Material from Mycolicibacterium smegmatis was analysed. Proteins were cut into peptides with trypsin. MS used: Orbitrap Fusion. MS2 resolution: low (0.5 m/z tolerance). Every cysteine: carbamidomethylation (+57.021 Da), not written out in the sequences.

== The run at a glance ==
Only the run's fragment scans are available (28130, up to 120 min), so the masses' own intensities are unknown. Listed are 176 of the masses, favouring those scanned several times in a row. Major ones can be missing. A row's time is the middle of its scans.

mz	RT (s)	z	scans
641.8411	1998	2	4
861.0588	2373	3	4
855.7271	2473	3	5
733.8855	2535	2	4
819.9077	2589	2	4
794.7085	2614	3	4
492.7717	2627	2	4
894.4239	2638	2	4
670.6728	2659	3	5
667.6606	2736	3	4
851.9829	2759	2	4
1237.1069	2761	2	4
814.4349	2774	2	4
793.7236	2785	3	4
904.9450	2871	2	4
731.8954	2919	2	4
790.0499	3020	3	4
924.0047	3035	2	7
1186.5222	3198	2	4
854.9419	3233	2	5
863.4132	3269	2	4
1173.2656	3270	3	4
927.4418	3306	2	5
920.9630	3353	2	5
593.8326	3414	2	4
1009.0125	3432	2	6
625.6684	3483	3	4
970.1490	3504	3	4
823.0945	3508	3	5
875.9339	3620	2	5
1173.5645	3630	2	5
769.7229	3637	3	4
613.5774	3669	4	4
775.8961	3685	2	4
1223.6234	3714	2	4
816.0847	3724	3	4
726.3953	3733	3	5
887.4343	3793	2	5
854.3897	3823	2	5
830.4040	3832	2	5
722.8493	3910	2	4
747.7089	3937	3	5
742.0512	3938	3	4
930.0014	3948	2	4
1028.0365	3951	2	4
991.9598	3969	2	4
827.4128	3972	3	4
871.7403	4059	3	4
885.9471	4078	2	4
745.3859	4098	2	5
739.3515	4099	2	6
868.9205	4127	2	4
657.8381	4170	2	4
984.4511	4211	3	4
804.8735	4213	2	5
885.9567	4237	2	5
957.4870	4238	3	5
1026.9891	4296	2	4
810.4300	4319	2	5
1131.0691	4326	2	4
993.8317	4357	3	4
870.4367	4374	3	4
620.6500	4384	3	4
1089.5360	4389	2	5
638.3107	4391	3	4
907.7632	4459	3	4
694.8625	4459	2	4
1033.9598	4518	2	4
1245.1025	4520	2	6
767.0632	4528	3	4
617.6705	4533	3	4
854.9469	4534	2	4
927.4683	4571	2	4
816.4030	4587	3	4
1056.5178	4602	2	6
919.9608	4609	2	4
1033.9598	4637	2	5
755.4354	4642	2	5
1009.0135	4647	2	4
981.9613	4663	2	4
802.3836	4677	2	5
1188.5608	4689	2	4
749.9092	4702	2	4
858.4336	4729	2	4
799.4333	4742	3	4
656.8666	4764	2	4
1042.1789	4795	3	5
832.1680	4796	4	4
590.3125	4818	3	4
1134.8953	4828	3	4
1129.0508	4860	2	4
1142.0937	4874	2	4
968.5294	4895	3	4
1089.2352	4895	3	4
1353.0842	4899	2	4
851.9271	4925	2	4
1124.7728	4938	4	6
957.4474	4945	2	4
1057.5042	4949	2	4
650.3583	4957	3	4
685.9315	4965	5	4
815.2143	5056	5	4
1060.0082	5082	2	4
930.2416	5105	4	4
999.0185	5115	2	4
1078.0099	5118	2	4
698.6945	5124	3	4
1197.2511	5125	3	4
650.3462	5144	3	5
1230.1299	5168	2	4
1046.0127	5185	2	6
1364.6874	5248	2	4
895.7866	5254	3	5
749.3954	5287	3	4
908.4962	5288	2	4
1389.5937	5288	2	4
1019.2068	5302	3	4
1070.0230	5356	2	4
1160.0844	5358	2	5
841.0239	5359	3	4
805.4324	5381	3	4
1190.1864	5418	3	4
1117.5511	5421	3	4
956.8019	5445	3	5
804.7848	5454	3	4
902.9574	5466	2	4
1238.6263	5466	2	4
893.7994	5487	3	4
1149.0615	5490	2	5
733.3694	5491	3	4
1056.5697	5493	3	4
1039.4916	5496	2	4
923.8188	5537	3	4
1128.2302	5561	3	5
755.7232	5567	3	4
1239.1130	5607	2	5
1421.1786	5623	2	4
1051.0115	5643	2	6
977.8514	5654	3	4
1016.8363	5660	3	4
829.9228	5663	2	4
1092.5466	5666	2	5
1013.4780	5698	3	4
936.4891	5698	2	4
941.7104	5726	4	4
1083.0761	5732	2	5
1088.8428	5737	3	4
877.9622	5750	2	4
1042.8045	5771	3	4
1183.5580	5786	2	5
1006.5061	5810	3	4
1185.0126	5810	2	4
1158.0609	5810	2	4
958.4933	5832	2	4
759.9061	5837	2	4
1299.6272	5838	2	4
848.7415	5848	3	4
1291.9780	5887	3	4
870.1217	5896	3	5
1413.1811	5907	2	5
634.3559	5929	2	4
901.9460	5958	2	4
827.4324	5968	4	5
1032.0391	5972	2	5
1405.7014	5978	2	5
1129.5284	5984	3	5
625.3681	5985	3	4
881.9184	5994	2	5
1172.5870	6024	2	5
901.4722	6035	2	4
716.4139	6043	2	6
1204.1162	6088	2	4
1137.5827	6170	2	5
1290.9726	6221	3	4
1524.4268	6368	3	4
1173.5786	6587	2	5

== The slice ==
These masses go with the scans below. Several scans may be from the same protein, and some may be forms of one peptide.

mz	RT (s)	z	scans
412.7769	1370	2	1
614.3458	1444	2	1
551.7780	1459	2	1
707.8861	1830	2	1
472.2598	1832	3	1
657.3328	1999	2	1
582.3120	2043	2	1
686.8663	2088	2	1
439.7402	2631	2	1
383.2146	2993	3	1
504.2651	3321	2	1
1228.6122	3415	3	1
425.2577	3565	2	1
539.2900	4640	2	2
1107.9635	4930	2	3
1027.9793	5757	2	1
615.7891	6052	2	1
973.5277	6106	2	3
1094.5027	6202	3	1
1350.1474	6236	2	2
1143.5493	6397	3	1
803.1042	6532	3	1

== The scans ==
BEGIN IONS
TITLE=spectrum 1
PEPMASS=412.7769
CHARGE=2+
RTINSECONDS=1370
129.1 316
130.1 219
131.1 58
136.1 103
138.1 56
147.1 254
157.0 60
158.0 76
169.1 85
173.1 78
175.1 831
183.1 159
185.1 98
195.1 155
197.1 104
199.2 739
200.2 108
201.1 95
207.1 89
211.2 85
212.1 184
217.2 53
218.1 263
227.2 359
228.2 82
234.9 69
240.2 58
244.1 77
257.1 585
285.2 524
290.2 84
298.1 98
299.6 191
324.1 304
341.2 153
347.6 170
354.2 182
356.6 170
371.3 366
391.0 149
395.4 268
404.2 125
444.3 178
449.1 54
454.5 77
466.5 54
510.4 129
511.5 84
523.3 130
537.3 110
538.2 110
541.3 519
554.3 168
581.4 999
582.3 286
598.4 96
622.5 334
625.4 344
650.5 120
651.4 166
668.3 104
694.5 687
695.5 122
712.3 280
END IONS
Candidate: LLARPVR 0.95
Matched peaks: y1-H2O 157.0; y1-NH3 158.0; y1 175.1; a2 199.2; b2 227.2; b3 298.1; y3-NH3 354.2; y3 371.3; b4 454.5; y5 598.4; b6 650.5

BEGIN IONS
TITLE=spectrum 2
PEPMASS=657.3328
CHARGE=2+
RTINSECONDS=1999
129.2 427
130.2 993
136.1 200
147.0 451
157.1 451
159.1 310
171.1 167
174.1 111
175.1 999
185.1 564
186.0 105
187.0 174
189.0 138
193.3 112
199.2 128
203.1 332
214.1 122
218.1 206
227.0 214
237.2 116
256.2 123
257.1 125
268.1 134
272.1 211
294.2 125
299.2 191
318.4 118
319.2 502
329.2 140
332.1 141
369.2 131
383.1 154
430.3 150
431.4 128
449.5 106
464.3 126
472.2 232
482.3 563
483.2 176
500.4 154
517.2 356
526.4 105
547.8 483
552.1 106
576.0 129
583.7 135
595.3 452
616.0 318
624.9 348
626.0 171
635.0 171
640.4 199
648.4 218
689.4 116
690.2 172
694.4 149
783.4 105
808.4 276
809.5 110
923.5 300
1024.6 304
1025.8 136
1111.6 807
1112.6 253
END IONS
Candidate: TTSTDNVLYTAK 0.99
Matched peaks: y1-H2O 129.2; y1-NH3 130.2; immonium Y 136.1; y1 147.0; a2 175.1; b2-H2O 185.1; b2 203.1; y2 218.1; b3-H2O 272.1; y3 319.2; y4-H2O 464.3; y4 482.3; y4 iso1 483.2; y5 595.3; parent-H2O++ 648.4; y6 694.4; y7 808.4; y7 iso1 809.5; y8 923.5; y9 1024.6; y9 iso1 1025.8; y10 1111.6; y10 iso1 1112.6

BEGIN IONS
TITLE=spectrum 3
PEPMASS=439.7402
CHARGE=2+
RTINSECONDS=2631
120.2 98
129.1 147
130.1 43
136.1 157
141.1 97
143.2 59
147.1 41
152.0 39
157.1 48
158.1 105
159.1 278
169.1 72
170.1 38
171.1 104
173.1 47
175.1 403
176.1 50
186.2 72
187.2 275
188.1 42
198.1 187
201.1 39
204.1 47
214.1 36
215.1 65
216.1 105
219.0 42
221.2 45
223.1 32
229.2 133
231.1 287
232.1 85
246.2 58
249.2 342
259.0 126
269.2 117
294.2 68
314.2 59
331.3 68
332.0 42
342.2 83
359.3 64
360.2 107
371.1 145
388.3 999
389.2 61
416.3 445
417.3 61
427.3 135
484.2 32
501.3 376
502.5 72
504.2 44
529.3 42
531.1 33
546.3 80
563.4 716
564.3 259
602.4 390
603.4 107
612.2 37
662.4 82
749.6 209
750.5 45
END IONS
Candidate: EFTIGGVR 0.99
Matched peaks: immonium F 120.2; y1-NH3 158.1; y1 175.1; a2 249.2; y3 331.3; b3-H2O 360.2; y4 388.3; y4 iso1 389.2; y5 501.3; y5 iso1 502.5; y6 602.4; y6 iso1 603.4; y7 749.6; y7 iso1 750.5

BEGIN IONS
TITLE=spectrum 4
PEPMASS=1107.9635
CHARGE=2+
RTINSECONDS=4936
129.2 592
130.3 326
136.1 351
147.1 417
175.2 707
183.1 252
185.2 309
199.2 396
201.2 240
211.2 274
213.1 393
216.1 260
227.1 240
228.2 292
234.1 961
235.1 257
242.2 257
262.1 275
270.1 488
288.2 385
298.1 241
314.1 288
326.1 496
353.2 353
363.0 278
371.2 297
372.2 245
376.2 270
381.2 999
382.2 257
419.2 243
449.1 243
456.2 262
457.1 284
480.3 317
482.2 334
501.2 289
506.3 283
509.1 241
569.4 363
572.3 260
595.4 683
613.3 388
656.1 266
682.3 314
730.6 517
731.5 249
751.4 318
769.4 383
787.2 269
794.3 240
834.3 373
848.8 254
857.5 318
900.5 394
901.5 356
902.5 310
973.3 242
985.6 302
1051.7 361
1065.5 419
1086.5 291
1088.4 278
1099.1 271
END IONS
Candidate: LPDGTESSPEDDDFDDVFSK 0.99
Matched peaks: y1-H2O 129.2; y1 147.1; a2 183.1; b2 211.2; y2-H2O 216.1; y2 234.1; a3 298.1; b3 326.1; y3 381.2; y3 iso1 382.2; a5 456.2; y4 480.3; y5 595.4; b6 613.3; b7-H2O 682.3; b8-H2O 769.4; b8 787.2; y7 857.5; y19++ 1051.7; parent-H2O++ 1099.1

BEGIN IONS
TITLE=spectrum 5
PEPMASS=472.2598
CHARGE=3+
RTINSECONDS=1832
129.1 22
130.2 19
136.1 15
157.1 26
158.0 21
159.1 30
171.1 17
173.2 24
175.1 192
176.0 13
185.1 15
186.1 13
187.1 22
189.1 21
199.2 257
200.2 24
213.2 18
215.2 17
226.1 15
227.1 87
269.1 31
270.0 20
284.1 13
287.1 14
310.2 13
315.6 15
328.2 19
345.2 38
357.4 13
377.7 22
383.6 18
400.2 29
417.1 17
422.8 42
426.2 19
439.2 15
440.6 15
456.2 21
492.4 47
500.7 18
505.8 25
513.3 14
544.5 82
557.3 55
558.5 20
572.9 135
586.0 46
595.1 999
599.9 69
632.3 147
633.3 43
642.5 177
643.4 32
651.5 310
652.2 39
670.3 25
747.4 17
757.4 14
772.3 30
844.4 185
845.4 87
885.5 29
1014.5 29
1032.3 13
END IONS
Candidate: LLTSRPDGASLER 0.99
Matched peaks: y1-H2O 157.1; y1 175.1; a2 199.2; b2 227.1; y3-NH3 400.2; y8++ 422.8; b9++ 456.2; y10++ 544.5; y5-H2O 557.3; y5-H2O iso1 558.5; y11++ 595.1; y6 632.3; y6 iso1 633.3; y12-H2O++ 642.5; y12++ 651.5; y8 844.4; y8 iso1 845.4

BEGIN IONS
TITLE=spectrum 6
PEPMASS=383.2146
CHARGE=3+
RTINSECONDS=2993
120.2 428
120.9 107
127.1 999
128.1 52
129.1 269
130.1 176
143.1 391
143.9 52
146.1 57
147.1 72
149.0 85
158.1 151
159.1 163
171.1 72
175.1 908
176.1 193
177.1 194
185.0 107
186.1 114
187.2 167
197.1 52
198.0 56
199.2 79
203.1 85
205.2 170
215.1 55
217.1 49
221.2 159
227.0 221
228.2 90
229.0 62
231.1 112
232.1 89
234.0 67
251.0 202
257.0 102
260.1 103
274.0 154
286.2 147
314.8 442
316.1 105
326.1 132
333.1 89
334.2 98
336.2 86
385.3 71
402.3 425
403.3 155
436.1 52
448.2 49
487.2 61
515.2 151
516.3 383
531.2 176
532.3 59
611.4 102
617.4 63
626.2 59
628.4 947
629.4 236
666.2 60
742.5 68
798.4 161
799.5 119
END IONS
Candidate: AMFGLPEVKR 0.99
Matched peaks: immonium F 120.2; y1-NH3 158.1; y1 175.1; b2-H2O 185.0; b2 203.1; y2-NH3 286.2; y5++ 314.8; y8+++ 316.1; y3-NH3 385.3; y3 402.3; y3 iso1 403.3; b9++ 487.2; y4 531.2; y4 iso1 532.3; b6 617.4; y5 628.4; y5 iso1 629.4; y7 798.4

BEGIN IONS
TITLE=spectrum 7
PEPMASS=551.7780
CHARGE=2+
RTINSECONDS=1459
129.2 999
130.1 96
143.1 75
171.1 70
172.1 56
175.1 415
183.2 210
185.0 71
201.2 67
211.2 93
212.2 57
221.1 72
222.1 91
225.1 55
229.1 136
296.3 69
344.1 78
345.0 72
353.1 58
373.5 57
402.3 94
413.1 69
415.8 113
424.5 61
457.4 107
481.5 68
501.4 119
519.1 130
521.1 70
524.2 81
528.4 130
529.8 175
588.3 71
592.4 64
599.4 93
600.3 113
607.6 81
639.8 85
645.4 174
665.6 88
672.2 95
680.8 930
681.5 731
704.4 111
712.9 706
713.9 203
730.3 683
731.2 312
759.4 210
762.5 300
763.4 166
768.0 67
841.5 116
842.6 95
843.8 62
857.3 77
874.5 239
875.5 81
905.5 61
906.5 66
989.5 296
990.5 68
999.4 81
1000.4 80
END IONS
Candidate: IDDNGSVQVR 0.90
Matched peaks: y1 175.1; a2 201.2; b2-H2O 211.2; b2 229.1; b3 344.1; y3 402.3; y4 501.4; y5 588.3; y6 645.4; y7 759.4; y8-NH3 857.3; y8 874.5; y8 iso1 875.5; y9 989.5; y9 iso1 990.5

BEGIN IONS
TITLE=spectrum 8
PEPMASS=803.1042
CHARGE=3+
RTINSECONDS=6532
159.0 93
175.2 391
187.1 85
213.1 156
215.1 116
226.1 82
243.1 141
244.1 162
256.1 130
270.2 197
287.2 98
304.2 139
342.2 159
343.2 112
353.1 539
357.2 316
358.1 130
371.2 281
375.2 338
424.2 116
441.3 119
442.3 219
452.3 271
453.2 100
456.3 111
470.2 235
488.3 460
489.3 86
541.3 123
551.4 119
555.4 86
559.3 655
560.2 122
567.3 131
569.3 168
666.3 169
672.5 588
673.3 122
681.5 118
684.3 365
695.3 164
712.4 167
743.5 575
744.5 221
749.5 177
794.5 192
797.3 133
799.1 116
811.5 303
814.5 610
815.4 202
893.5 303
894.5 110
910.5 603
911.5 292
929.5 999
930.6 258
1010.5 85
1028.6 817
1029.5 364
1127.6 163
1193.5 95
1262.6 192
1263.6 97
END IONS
Candidate: WGLINQVVPDGTVVDAALALAER 0.99
Matched peaks: immonium W 159.0; y1 175.2; b2-H2O 226.1; b2 244.1; y2-NH3 287.2; y2 304.2; b3 357.2; y3 375.2; a4 442.3; b4-H2O 452.3; b4-H2O iso1 453.2; b4 470.2; y4 488.3; y4 iso1 489.3; y5-H2O 541.3; y11-H2O++ 555.4; y5 559.3; y5 iso1 560.2; b5-NH3 567.3; y6 672.5; y6 iso1 673.3; b13-H2O++ 681.5; b6-NH3 695.3; b6 712.4; y7 743.5; y7 iso1 744.5; y15++ 749.5; b7-NH3 794.5; y16++ 799.1; b7 811.5; y8 814.5; y8 iso1 815.4; b8-NH3 893.5; b8-NH3 iso1 894.5; b8 910.5; y9 929.5; y9 iso1 930.6; y10 1028.6; y10 iso1 1029.5; y11 1127.6

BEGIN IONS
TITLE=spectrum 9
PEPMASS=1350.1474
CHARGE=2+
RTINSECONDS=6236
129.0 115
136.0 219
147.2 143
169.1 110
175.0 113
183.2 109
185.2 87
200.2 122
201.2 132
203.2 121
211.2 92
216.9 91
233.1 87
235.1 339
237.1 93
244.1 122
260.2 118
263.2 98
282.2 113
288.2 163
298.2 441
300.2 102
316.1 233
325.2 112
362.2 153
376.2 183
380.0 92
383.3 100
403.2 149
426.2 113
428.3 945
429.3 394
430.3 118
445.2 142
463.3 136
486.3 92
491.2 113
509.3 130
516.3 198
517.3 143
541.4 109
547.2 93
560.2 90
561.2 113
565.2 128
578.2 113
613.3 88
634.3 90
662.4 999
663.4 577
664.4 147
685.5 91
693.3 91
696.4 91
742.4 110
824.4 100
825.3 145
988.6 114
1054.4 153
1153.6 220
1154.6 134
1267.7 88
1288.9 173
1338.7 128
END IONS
Candidate: DSIFDYTYEDIAIVNYDPHPAIK 0.99
Matched peaks: y1-H2O 129.0; immonium Y 136.0; y1 147.2; a2 175.0; b2 203.2; y2 260.2; a3 288.2; b3-H2O 298.2; b3 316.1; y4 428.3; b4-H2O 445.2; b4 463.3; b5-H2O 560.2; b5 578.2; y6 662.4; b7-H2O 824.4; y9 1054.4; y10 1153.6; y10 iso1 1154.6

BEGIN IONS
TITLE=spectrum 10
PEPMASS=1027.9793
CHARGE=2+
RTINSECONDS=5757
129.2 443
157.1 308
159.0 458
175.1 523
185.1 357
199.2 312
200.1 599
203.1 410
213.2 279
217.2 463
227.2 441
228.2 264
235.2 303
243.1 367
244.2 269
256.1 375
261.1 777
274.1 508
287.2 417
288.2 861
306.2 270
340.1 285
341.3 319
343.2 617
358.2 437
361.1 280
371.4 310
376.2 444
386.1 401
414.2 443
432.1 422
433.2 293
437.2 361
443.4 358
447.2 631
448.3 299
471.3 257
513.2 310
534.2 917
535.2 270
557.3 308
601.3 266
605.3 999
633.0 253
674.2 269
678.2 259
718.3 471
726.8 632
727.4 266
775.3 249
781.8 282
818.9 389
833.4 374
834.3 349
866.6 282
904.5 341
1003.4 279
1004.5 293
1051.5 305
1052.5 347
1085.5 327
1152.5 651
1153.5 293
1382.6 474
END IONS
Candidate: SDASAQLTETFADLASADGGK 0.99
Matched peaks: y1-H2O 129.2; a2 175.1; b2-H2O 185.1; b2 203.1; y3-H2O 243.1; b3-H2O 256.1; y3 261.1; b3 274.1; b4-H2O 343.2; b4 361.1; y4 376.2; b5-H2O 414.2; b5 432.1; y5 447.2; y6 534.2; y6 iso1 535.2; y7 605.3; y8 718.3; y9 833.4; y10 904.5; b10 1004.5; y11 1051.5; y12 1152.5; y12 iso1 1153.5; y14 1382.6

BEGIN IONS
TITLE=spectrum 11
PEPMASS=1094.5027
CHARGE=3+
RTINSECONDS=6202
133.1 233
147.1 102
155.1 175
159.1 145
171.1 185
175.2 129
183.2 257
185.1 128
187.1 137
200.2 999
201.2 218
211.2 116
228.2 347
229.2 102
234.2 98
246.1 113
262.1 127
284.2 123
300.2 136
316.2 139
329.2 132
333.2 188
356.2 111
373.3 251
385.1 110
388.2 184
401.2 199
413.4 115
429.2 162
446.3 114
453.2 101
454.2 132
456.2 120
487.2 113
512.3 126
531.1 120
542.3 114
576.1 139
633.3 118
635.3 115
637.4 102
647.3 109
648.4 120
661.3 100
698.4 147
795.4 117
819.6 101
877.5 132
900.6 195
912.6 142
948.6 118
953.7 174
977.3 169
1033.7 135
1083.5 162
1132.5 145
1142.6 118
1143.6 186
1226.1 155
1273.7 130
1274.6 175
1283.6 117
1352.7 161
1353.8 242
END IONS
Candidate: NICTNDDGEVVLEAYTTLMGHEGDNSISVK 0.90
Matched peaks: y1 147.1; a2 200.2; b2-NH3 211.2; b2 228.2; y2 246.1; y3-NH3 316.2; y3 333.2; b3 388.2; y4 446.3; y12++ 637.4; y6 647.3; y15++ 795.4; y8 819.6; b17++ or y9 948.6; y21++ 1132.5; y11 1142.6; y12 1273.7

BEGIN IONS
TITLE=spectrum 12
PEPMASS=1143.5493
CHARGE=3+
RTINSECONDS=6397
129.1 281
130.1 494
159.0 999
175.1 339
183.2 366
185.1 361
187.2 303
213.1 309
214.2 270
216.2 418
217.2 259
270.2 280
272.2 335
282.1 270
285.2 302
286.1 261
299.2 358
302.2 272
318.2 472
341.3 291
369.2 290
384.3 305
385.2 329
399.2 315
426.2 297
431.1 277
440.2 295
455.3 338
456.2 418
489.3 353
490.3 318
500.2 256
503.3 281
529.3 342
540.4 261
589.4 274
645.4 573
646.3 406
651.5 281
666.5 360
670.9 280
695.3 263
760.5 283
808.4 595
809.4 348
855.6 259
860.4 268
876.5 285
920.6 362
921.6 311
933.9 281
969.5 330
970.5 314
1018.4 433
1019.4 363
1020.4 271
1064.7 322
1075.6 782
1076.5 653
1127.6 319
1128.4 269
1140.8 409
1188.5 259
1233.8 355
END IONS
Candidate: WLQEHGVTIWDEWASETGDLGPIYGVQWR 0.90
Matched peaks: immonium W 159.0; y1 175.1; a2 272.2; b2-H2O 282.1; y3 489.3; y5 645.4; y6 808.4; y6 iso1 809.4; b14++ 876.5; y8 1018.4; b9 1064.7; y9 1075.6; y9 iso1 1076.5; y10 1188.5

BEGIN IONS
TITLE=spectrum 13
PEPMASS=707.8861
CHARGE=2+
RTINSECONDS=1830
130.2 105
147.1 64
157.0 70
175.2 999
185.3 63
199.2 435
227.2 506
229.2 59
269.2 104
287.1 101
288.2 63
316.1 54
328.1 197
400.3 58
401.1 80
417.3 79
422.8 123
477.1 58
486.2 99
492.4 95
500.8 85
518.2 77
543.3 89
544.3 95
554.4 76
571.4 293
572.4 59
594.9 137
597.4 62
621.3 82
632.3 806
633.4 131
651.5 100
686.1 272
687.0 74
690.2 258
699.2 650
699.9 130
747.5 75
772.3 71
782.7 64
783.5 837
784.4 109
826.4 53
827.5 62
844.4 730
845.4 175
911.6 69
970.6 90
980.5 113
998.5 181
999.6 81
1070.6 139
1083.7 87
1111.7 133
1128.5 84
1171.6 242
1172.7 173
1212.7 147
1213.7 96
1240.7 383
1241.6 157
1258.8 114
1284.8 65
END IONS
The same neutral mass as scan 5, in a different charge state and at about the same time. The peaks in common include scan 5's b2, y1, y6, y8, y8++, y10++ and y11++.
Candidate: LLTSRPDGASLER 0.99
Matched peaks: y1 175.2; a2 199.2; b2 227.2; y2-NH3 287.1; b3 328.1; y3-NH3 400.3; y3 417.3; y8++ 422.8; y4-H2O 486.2; y9++ 500.8; a5 543.3; y10++ 544.3; b5-NH3 554.4; b5 571.4; b5 iso1 572.4; y11++ 594.9; y6 632.3; y6 iso1 633.4; y12++ or b6-NH3 651.5; parent-H2O++ 699.2; y7 747.5; b7 783.5; b7 iso1 784.4; y8-H2O 826.4; y8-NH3 827.5; y8 844.4; y8 iso1 845.4; b9 911.6; a10 970.6; b10-H2O 980.5; b10 998.5; b10 iso1 999.6; y10-NH3 1070.6; b11 1111.7; y11-NH3 1171.6; y11-NH3 iso1 1172.7; a12 1212.7; b12 1240.7; b12 iso1 1241.6; y12-NH3 1284.8

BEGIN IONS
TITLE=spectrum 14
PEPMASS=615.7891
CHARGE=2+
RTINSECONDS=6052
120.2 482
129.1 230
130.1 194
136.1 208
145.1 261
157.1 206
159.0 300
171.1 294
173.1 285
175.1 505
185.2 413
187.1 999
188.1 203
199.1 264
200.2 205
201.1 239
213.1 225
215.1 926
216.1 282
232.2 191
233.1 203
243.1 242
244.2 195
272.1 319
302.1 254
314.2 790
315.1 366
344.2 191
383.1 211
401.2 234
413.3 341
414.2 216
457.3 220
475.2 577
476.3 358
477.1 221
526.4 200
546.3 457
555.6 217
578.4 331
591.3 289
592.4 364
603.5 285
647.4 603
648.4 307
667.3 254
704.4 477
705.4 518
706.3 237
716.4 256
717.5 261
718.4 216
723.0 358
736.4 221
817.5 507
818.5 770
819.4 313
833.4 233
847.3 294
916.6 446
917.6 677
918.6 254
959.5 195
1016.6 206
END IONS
Candidate: ISNSAGADQDPR 0.90
Matched peaks: y1-H2O 157.1; a2 173.1; y1 175.1; b2 201.1; y2 272.1; b8 716.4; y9 916.6; b10 959.5

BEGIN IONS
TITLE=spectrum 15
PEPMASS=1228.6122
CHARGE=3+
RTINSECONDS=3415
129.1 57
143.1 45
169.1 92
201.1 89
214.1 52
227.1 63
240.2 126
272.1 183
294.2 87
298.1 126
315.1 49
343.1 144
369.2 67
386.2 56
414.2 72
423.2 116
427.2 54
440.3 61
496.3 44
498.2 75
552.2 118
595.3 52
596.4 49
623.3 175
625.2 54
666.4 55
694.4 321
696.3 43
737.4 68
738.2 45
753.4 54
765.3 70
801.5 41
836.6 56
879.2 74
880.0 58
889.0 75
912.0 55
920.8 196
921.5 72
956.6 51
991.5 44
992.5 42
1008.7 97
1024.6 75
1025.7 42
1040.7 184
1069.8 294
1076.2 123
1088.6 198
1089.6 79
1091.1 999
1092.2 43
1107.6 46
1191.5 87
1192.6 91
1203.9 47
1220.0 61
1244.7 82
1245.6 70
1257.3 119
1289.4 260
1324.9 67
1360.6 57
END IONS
Candidate: AEAAAPPVEEAAPEAEAPAAPAAGGAEAKPVTGLGM[+15.9949]AGAAK 0.90
Matched peaks: y1-H2O 129.1; b2 201.1; b3 272.1; a4 315.1; b4 343.1; a5 386.2; b5 414.2; y11++ 496.3; y24+++ 694.4; y18++ 801.5; y21++ 920.8; y22++ 956.6; y11 991.5; y24++ 1040.7; y25++ 1076.2; y12 1088.6; y12 iso1 1089.6; y36+++ 1091.1; b12 1107.6; y29++ 1289.4; y30++ 1324.9

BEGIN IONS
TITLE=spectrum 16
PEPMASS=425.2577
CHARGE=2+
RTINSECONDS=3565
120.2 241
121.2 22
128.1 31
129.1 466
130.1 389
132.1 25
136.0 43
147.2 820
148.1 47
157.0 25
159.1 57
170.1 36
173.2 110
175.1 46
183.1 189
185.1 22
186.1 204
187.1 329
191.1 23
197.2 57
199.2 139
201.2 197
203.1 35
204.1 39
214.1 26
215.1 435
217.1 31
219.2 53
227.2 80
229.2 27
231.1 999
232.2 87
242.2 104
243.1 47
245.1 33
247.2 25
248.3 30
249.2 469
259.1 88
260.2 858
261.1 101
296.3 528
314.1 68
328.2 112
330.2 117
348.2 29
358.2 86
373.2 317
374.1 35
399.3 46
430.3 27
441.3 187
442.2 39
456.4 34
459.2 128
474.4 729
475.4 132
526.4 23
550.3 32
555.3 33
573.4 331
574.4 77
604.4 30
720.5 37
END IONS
Candidate: EFVTLLK 0.99
Matched peaks: immonium F 120.2; y1-H2O 129.1; y1 147.2; y2-H2O 242.2; a2 249.2; b2-H2O 259.1; y2 260.2; a3 348.2; b3-H2O 358.2; y3 373.2; y3 iso1 374.1; y4-H2O 456.4; b4-H2O 459.2; y4 474.4; y4 iso1 475.4; y5-H2O 555.3; y5 573.4; y5 iso1 574.4; y6 720.5

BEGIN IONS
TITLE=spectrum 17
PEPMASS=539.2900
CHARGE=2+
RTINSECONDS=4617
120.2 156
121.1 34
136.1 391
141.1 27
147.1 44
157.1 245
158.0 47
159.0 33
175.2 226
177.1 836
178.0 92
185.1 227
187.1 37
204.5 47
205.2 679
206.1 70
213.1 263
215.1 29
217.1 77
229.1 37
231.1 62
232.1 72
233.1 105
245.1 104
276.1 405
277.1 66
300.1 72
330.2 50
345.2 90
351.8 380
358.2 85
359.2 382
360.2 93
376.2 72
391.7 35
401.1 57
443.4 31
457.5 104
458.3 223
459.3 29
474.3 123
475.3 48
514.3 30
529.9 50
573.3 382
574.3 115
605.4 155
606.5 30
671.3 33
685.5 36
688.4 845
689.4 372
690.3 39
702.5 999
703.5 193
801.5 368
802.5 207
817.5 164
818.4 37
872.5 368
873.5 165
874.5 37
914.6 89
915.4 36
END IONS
Candidate: YPDPFLIGR 0.99
Matched peaks: immonium F 120.2; y1-H2O 157.1; y1 175.2; y2-NH3 215.1; y2 232.1; a2 233.1; y3 345.2; y6++ 351.8; b3-H2O 358.2; b3 376.2; y4 458.3; y4 iso1 459.3; y5 605.4; y5 iso1 606.5; y6-NH3 685.5; y6 702.5; y6 iso1 703.5; y7 817.5; y7 iso1 818.4; y8 914.6; y8 iso1 915.4

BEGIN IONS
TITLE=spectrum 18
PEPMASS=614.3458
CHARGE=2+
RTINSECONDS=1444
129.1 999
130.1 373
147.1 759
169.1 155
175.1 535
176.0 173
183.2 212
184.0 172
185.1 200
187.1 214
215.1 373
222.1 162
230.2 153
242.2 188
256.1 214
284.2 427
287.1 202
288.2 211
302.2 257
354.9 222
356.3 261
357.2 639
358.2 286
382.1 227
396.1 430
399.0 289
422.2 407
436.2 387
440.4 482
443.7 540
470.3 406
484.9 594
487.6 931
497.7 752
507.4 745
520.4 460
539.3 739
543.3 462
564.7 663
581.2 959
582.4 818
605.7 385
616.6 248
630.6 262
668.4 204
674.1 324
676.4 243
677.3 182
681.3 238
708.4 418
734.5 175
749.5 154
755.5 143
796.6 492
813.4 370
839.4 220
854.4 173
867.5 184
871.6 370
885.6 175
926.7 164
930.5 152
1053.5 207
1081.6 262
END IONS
Candidate: VDSLHRYPIK 0.99
Matched peaks: y1-H2O 129.1; y1 147.1; a2 187.1; b2 215.1; y2-H2O 242.2; b3-H2O 284.2; b3 302.2; b6++ 354.9; y3 357.2; b8++ 484.9; y8++ 507.4; y4 520.4; y9++ 564.7; parent-H2O++ 605.7; y5 676.4; b6 708.4; y6 813.4; b7-NH3 854.4; b7 871.6; y7 926.7; b9 1081.6

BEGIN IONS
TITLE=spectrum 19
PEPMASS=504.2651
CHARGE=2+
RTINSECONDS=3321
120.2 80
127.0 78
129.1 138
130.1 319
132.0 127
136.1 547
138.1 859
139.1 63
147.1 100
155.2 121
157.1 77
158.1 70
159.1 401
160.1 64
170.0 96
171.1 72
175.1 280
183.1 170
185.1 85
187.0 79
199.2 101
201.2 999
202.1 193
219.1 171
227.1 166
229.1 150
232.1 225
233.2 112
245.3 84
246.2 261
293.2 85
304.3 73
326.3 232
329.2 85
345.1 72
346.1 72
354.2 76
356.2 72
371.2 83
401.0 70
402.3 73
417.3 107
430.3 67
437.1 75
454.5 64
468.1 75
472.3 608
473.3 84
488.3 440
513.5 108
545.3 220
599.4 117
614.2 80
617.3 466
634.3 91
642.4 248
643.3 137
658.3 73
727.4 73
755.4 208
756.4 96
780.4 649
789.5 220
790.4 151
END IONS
Candidate: AM[+15.9949]FGLPEVK 0.99
Matched peaks: immonium F 120.2; y1-H2O 129.1; y1-NH3 130.1; y1 147.1; b2 219.1; y2 246.2; y5++ 293.2; y4 472.3; y4 iso1 473.3; y6 642.4; y6 iso1 643.3; y7 789.5

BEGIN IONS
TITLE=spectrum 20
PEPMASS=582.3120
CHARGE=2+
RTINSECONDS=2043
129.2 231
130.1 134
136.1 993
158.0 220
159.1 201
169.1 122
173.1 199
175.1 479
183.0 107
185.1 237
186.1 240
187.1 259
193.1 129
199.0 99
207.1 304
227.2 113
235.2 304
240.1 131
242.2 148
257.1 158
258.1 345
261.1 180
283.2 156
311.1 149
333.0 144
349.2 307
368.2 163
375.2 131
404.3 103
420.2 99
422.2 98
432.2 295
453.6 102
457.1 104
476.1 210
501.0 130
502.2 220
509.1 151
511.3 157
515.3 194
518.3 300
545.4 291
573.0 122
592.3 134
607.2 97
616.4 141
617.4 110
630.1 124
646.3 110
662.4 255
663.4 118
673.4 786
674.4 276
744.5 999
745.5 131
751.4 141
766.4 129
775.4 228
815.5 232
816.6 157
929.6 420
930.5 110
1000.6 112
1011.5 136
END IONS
Candidate: YANAAGAIVASR 0.99
Matched peaks: y1 175.1; a2 207.1; b2 235.2; b3 349.2; b4 420.2; y4 432.2; y5 545.4; y6 616.4; y7 673.4; y7 iso1 674.4; y8 744.5; y8 iso1 745.5; y9 815.5; y9 iso1 816.6; y10 929.6; y10 iso1 930.5; y11 1000.6

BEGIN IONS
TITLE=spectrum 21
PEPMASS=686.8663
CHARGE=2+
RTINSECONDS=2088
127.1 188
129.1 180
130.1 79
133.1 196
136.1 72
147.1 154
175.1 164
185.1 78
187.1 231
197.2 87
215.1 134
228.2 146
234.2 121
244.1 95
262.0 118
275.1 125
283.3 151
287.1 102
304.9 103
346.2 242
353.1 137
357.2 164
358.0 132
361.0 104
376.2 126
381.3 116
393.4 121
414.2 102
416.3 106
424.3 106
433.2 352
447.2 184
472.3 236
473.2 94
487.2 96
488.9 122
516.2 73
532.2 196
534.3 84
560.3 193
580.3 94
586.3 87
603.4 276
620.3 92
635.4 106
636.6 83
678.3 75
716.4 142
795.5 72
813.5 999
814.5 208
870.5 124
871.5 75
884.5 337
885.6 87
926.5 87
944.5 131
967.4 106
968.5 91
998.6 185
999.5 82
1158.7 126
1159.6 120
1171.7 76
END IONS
Candidate: ITCNAPLAVQASK 0.99
Matched peaks: y1-H2O 129.1; y1 147.1; a2 187.1; b2-H2O 197.2; b2 215.1; y2 234.2; b3-H2O 357.2; y4 433.2; b4-NH3 472.3; b4-NH3 iso1 473.2; y5 or a5 532.2; b5 560.3; y6-NH3 586.3; y6 603.4; y7 716.4; y8-H2O 795.5; y8 813.5; y8 iso1 814.5; y9 884.5; y9 iso1 885.6; y10 998.6; y10 iso1 999.5; y11 1158.7

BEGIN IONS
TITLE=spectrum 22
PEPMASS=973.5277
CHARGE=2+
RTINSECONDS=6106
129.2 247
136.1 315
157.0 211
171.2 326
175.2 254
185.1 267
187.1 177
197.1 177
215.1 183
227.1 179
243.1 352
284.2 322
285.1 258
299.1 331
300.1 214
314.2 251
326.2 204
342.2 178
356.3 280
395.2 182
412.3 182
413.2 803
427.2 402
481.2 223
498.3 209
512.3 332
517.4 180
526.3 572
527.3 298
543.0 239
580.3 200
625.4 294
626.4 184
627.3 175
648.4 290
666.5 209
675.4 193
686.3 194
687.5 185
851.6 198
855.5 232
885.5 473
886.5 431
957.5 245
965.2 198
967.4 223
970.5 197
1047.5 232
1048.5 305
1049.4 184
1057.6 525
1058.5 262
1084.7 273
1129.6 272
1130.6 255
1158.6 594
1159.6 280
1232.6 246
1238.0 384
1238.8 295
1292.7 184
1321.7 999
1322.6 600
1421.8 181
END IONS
Candidate: VALELVYTGDPISAADALK 0.99
Matched peaks: y1-H2O 129.2; immonium Y 136.1; b2 171.2; b3 284.2; y3-NH3 314.2; b4-H2O 395.2; b4 413.2; a5 498.3; y5 517.4; b5 526.3; b6 625.4; y7 675.4; y9 885.5; y11 1057.6; y11 iso1 1058.5; y12 1158.6; y12 iso1 1159.6; y13 1321.7; y13 iso1 1322.6

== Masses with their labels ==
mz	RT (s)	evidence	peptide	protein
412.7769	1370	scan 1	LLARPVR	Mosc domain protein (A0QNS4)
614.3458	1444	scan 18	VDSLHRYPIK	Mosc domain protein (A0QNS4)
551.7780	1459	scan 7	IDDNGSVQVR	Mosc domain protein (A0QNS4)
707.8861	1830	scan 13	LLTSRPDGASLER	Mosc domain protein (A0QNS4)
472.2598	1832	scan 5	LLTSRPDGASLER	Mosc domain protein (A0QNS4)
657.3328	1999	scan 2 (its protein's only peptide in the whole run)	TTSTDNVLYTAK	Uncharacterized protein (A0QPM2) (rests on one peptide)
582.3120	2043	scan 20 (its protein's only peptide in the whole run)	YANAAGAIVASR	PfkB domain protein (I7GCN0) (rests on one peptide)
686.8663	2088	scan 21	ITCNAPLAVQASK	Probable enoyl-CoA hydratase EchA17 (I7G713)
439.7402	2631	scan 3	EFTIGGVR	Mosc domain protein (A0QNS4)
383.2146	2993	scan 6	AMFGLPEVKR	Probable enoyl-CoA hydratase EchA17 (I7G713)
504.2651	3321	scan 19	AM[+15.9949]FGLPEVK	Probable enoyl-CoA hydratase EchA17 (I7G713)
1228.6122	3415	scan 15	AEAAAPPVEEAAPEAEAPAAPAAGGAEAKPVTGLGM[+15.9949]AGAAK	-
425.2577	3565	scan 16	EFVTLLK	Probable enoyl-CoA hydratase EchA17 (I7G713)
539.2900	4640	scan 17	YPDPFLIGR	UPF0336 protein MSMEI_1304 (I7FFY1)
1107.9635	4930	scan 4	LPDGTESSPEDDDFDDVFSK	Mosc domain protein (A0QNS4)
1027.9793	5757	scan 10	SDASAQLTETFADLASADGGK	Thioredoxin (I7GED5)
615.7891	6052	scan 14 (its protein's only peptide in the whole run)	ISNSAGADQDPR	Conserved hypothetical membrane protein (I7FQQ9) (rests on one peptide)
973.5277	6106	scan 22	VALELVYTGDPISAADALK	Probable enoyl-CoA hydratase EchA17 (I7G713)
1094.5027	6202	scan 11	NICTNDDGEVVLEAYTTLMGHEGDNSISVK	UPF0336 protein MSMEI_1304 (I7FFY1)
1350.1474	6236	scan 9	DSIFDYTYEDIAIVNYDPHPAIK	thyA
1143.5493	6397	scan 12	WLQEHGVTIWDEWASETGDLGPIYGVQWR	thyA
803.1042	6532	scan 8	WGLINQVVPDGTVVDAALALAER	Probable enoyl-CoA hydratase EchA17 (I7G713)

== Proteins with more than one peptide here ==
- Scans 1, 3, 4, 5, 7, 13 and 18: 6 peptides of Mosc domain protein (MSMEG_0146, A0QNS4). These scans cover residues 8-17, 69-118 and 197-204 of its 272 residues.
- Scans 6, 8, 16, 19, 21 and 22: 6 peptides of Probable enoyl-CoA hydratase EchA17 (MSMEI_5063, I7G713). These scans cover residues 144-153, 173-227 and 251-257 of its 279 residues.
- Scans 9 and 12: 2 peptides of Thymidylate synthase (thyA, A0QVR9). These scans cover residues 74-102 and 239-261 of its 266 residues.
- Scans 11 and 17: 2 peptides of UPF0336 protein MSMEI_1304 (MSMEI_1304, I7FFY1). These scans cover residues 14-22 and 125-154 of its 169 residues.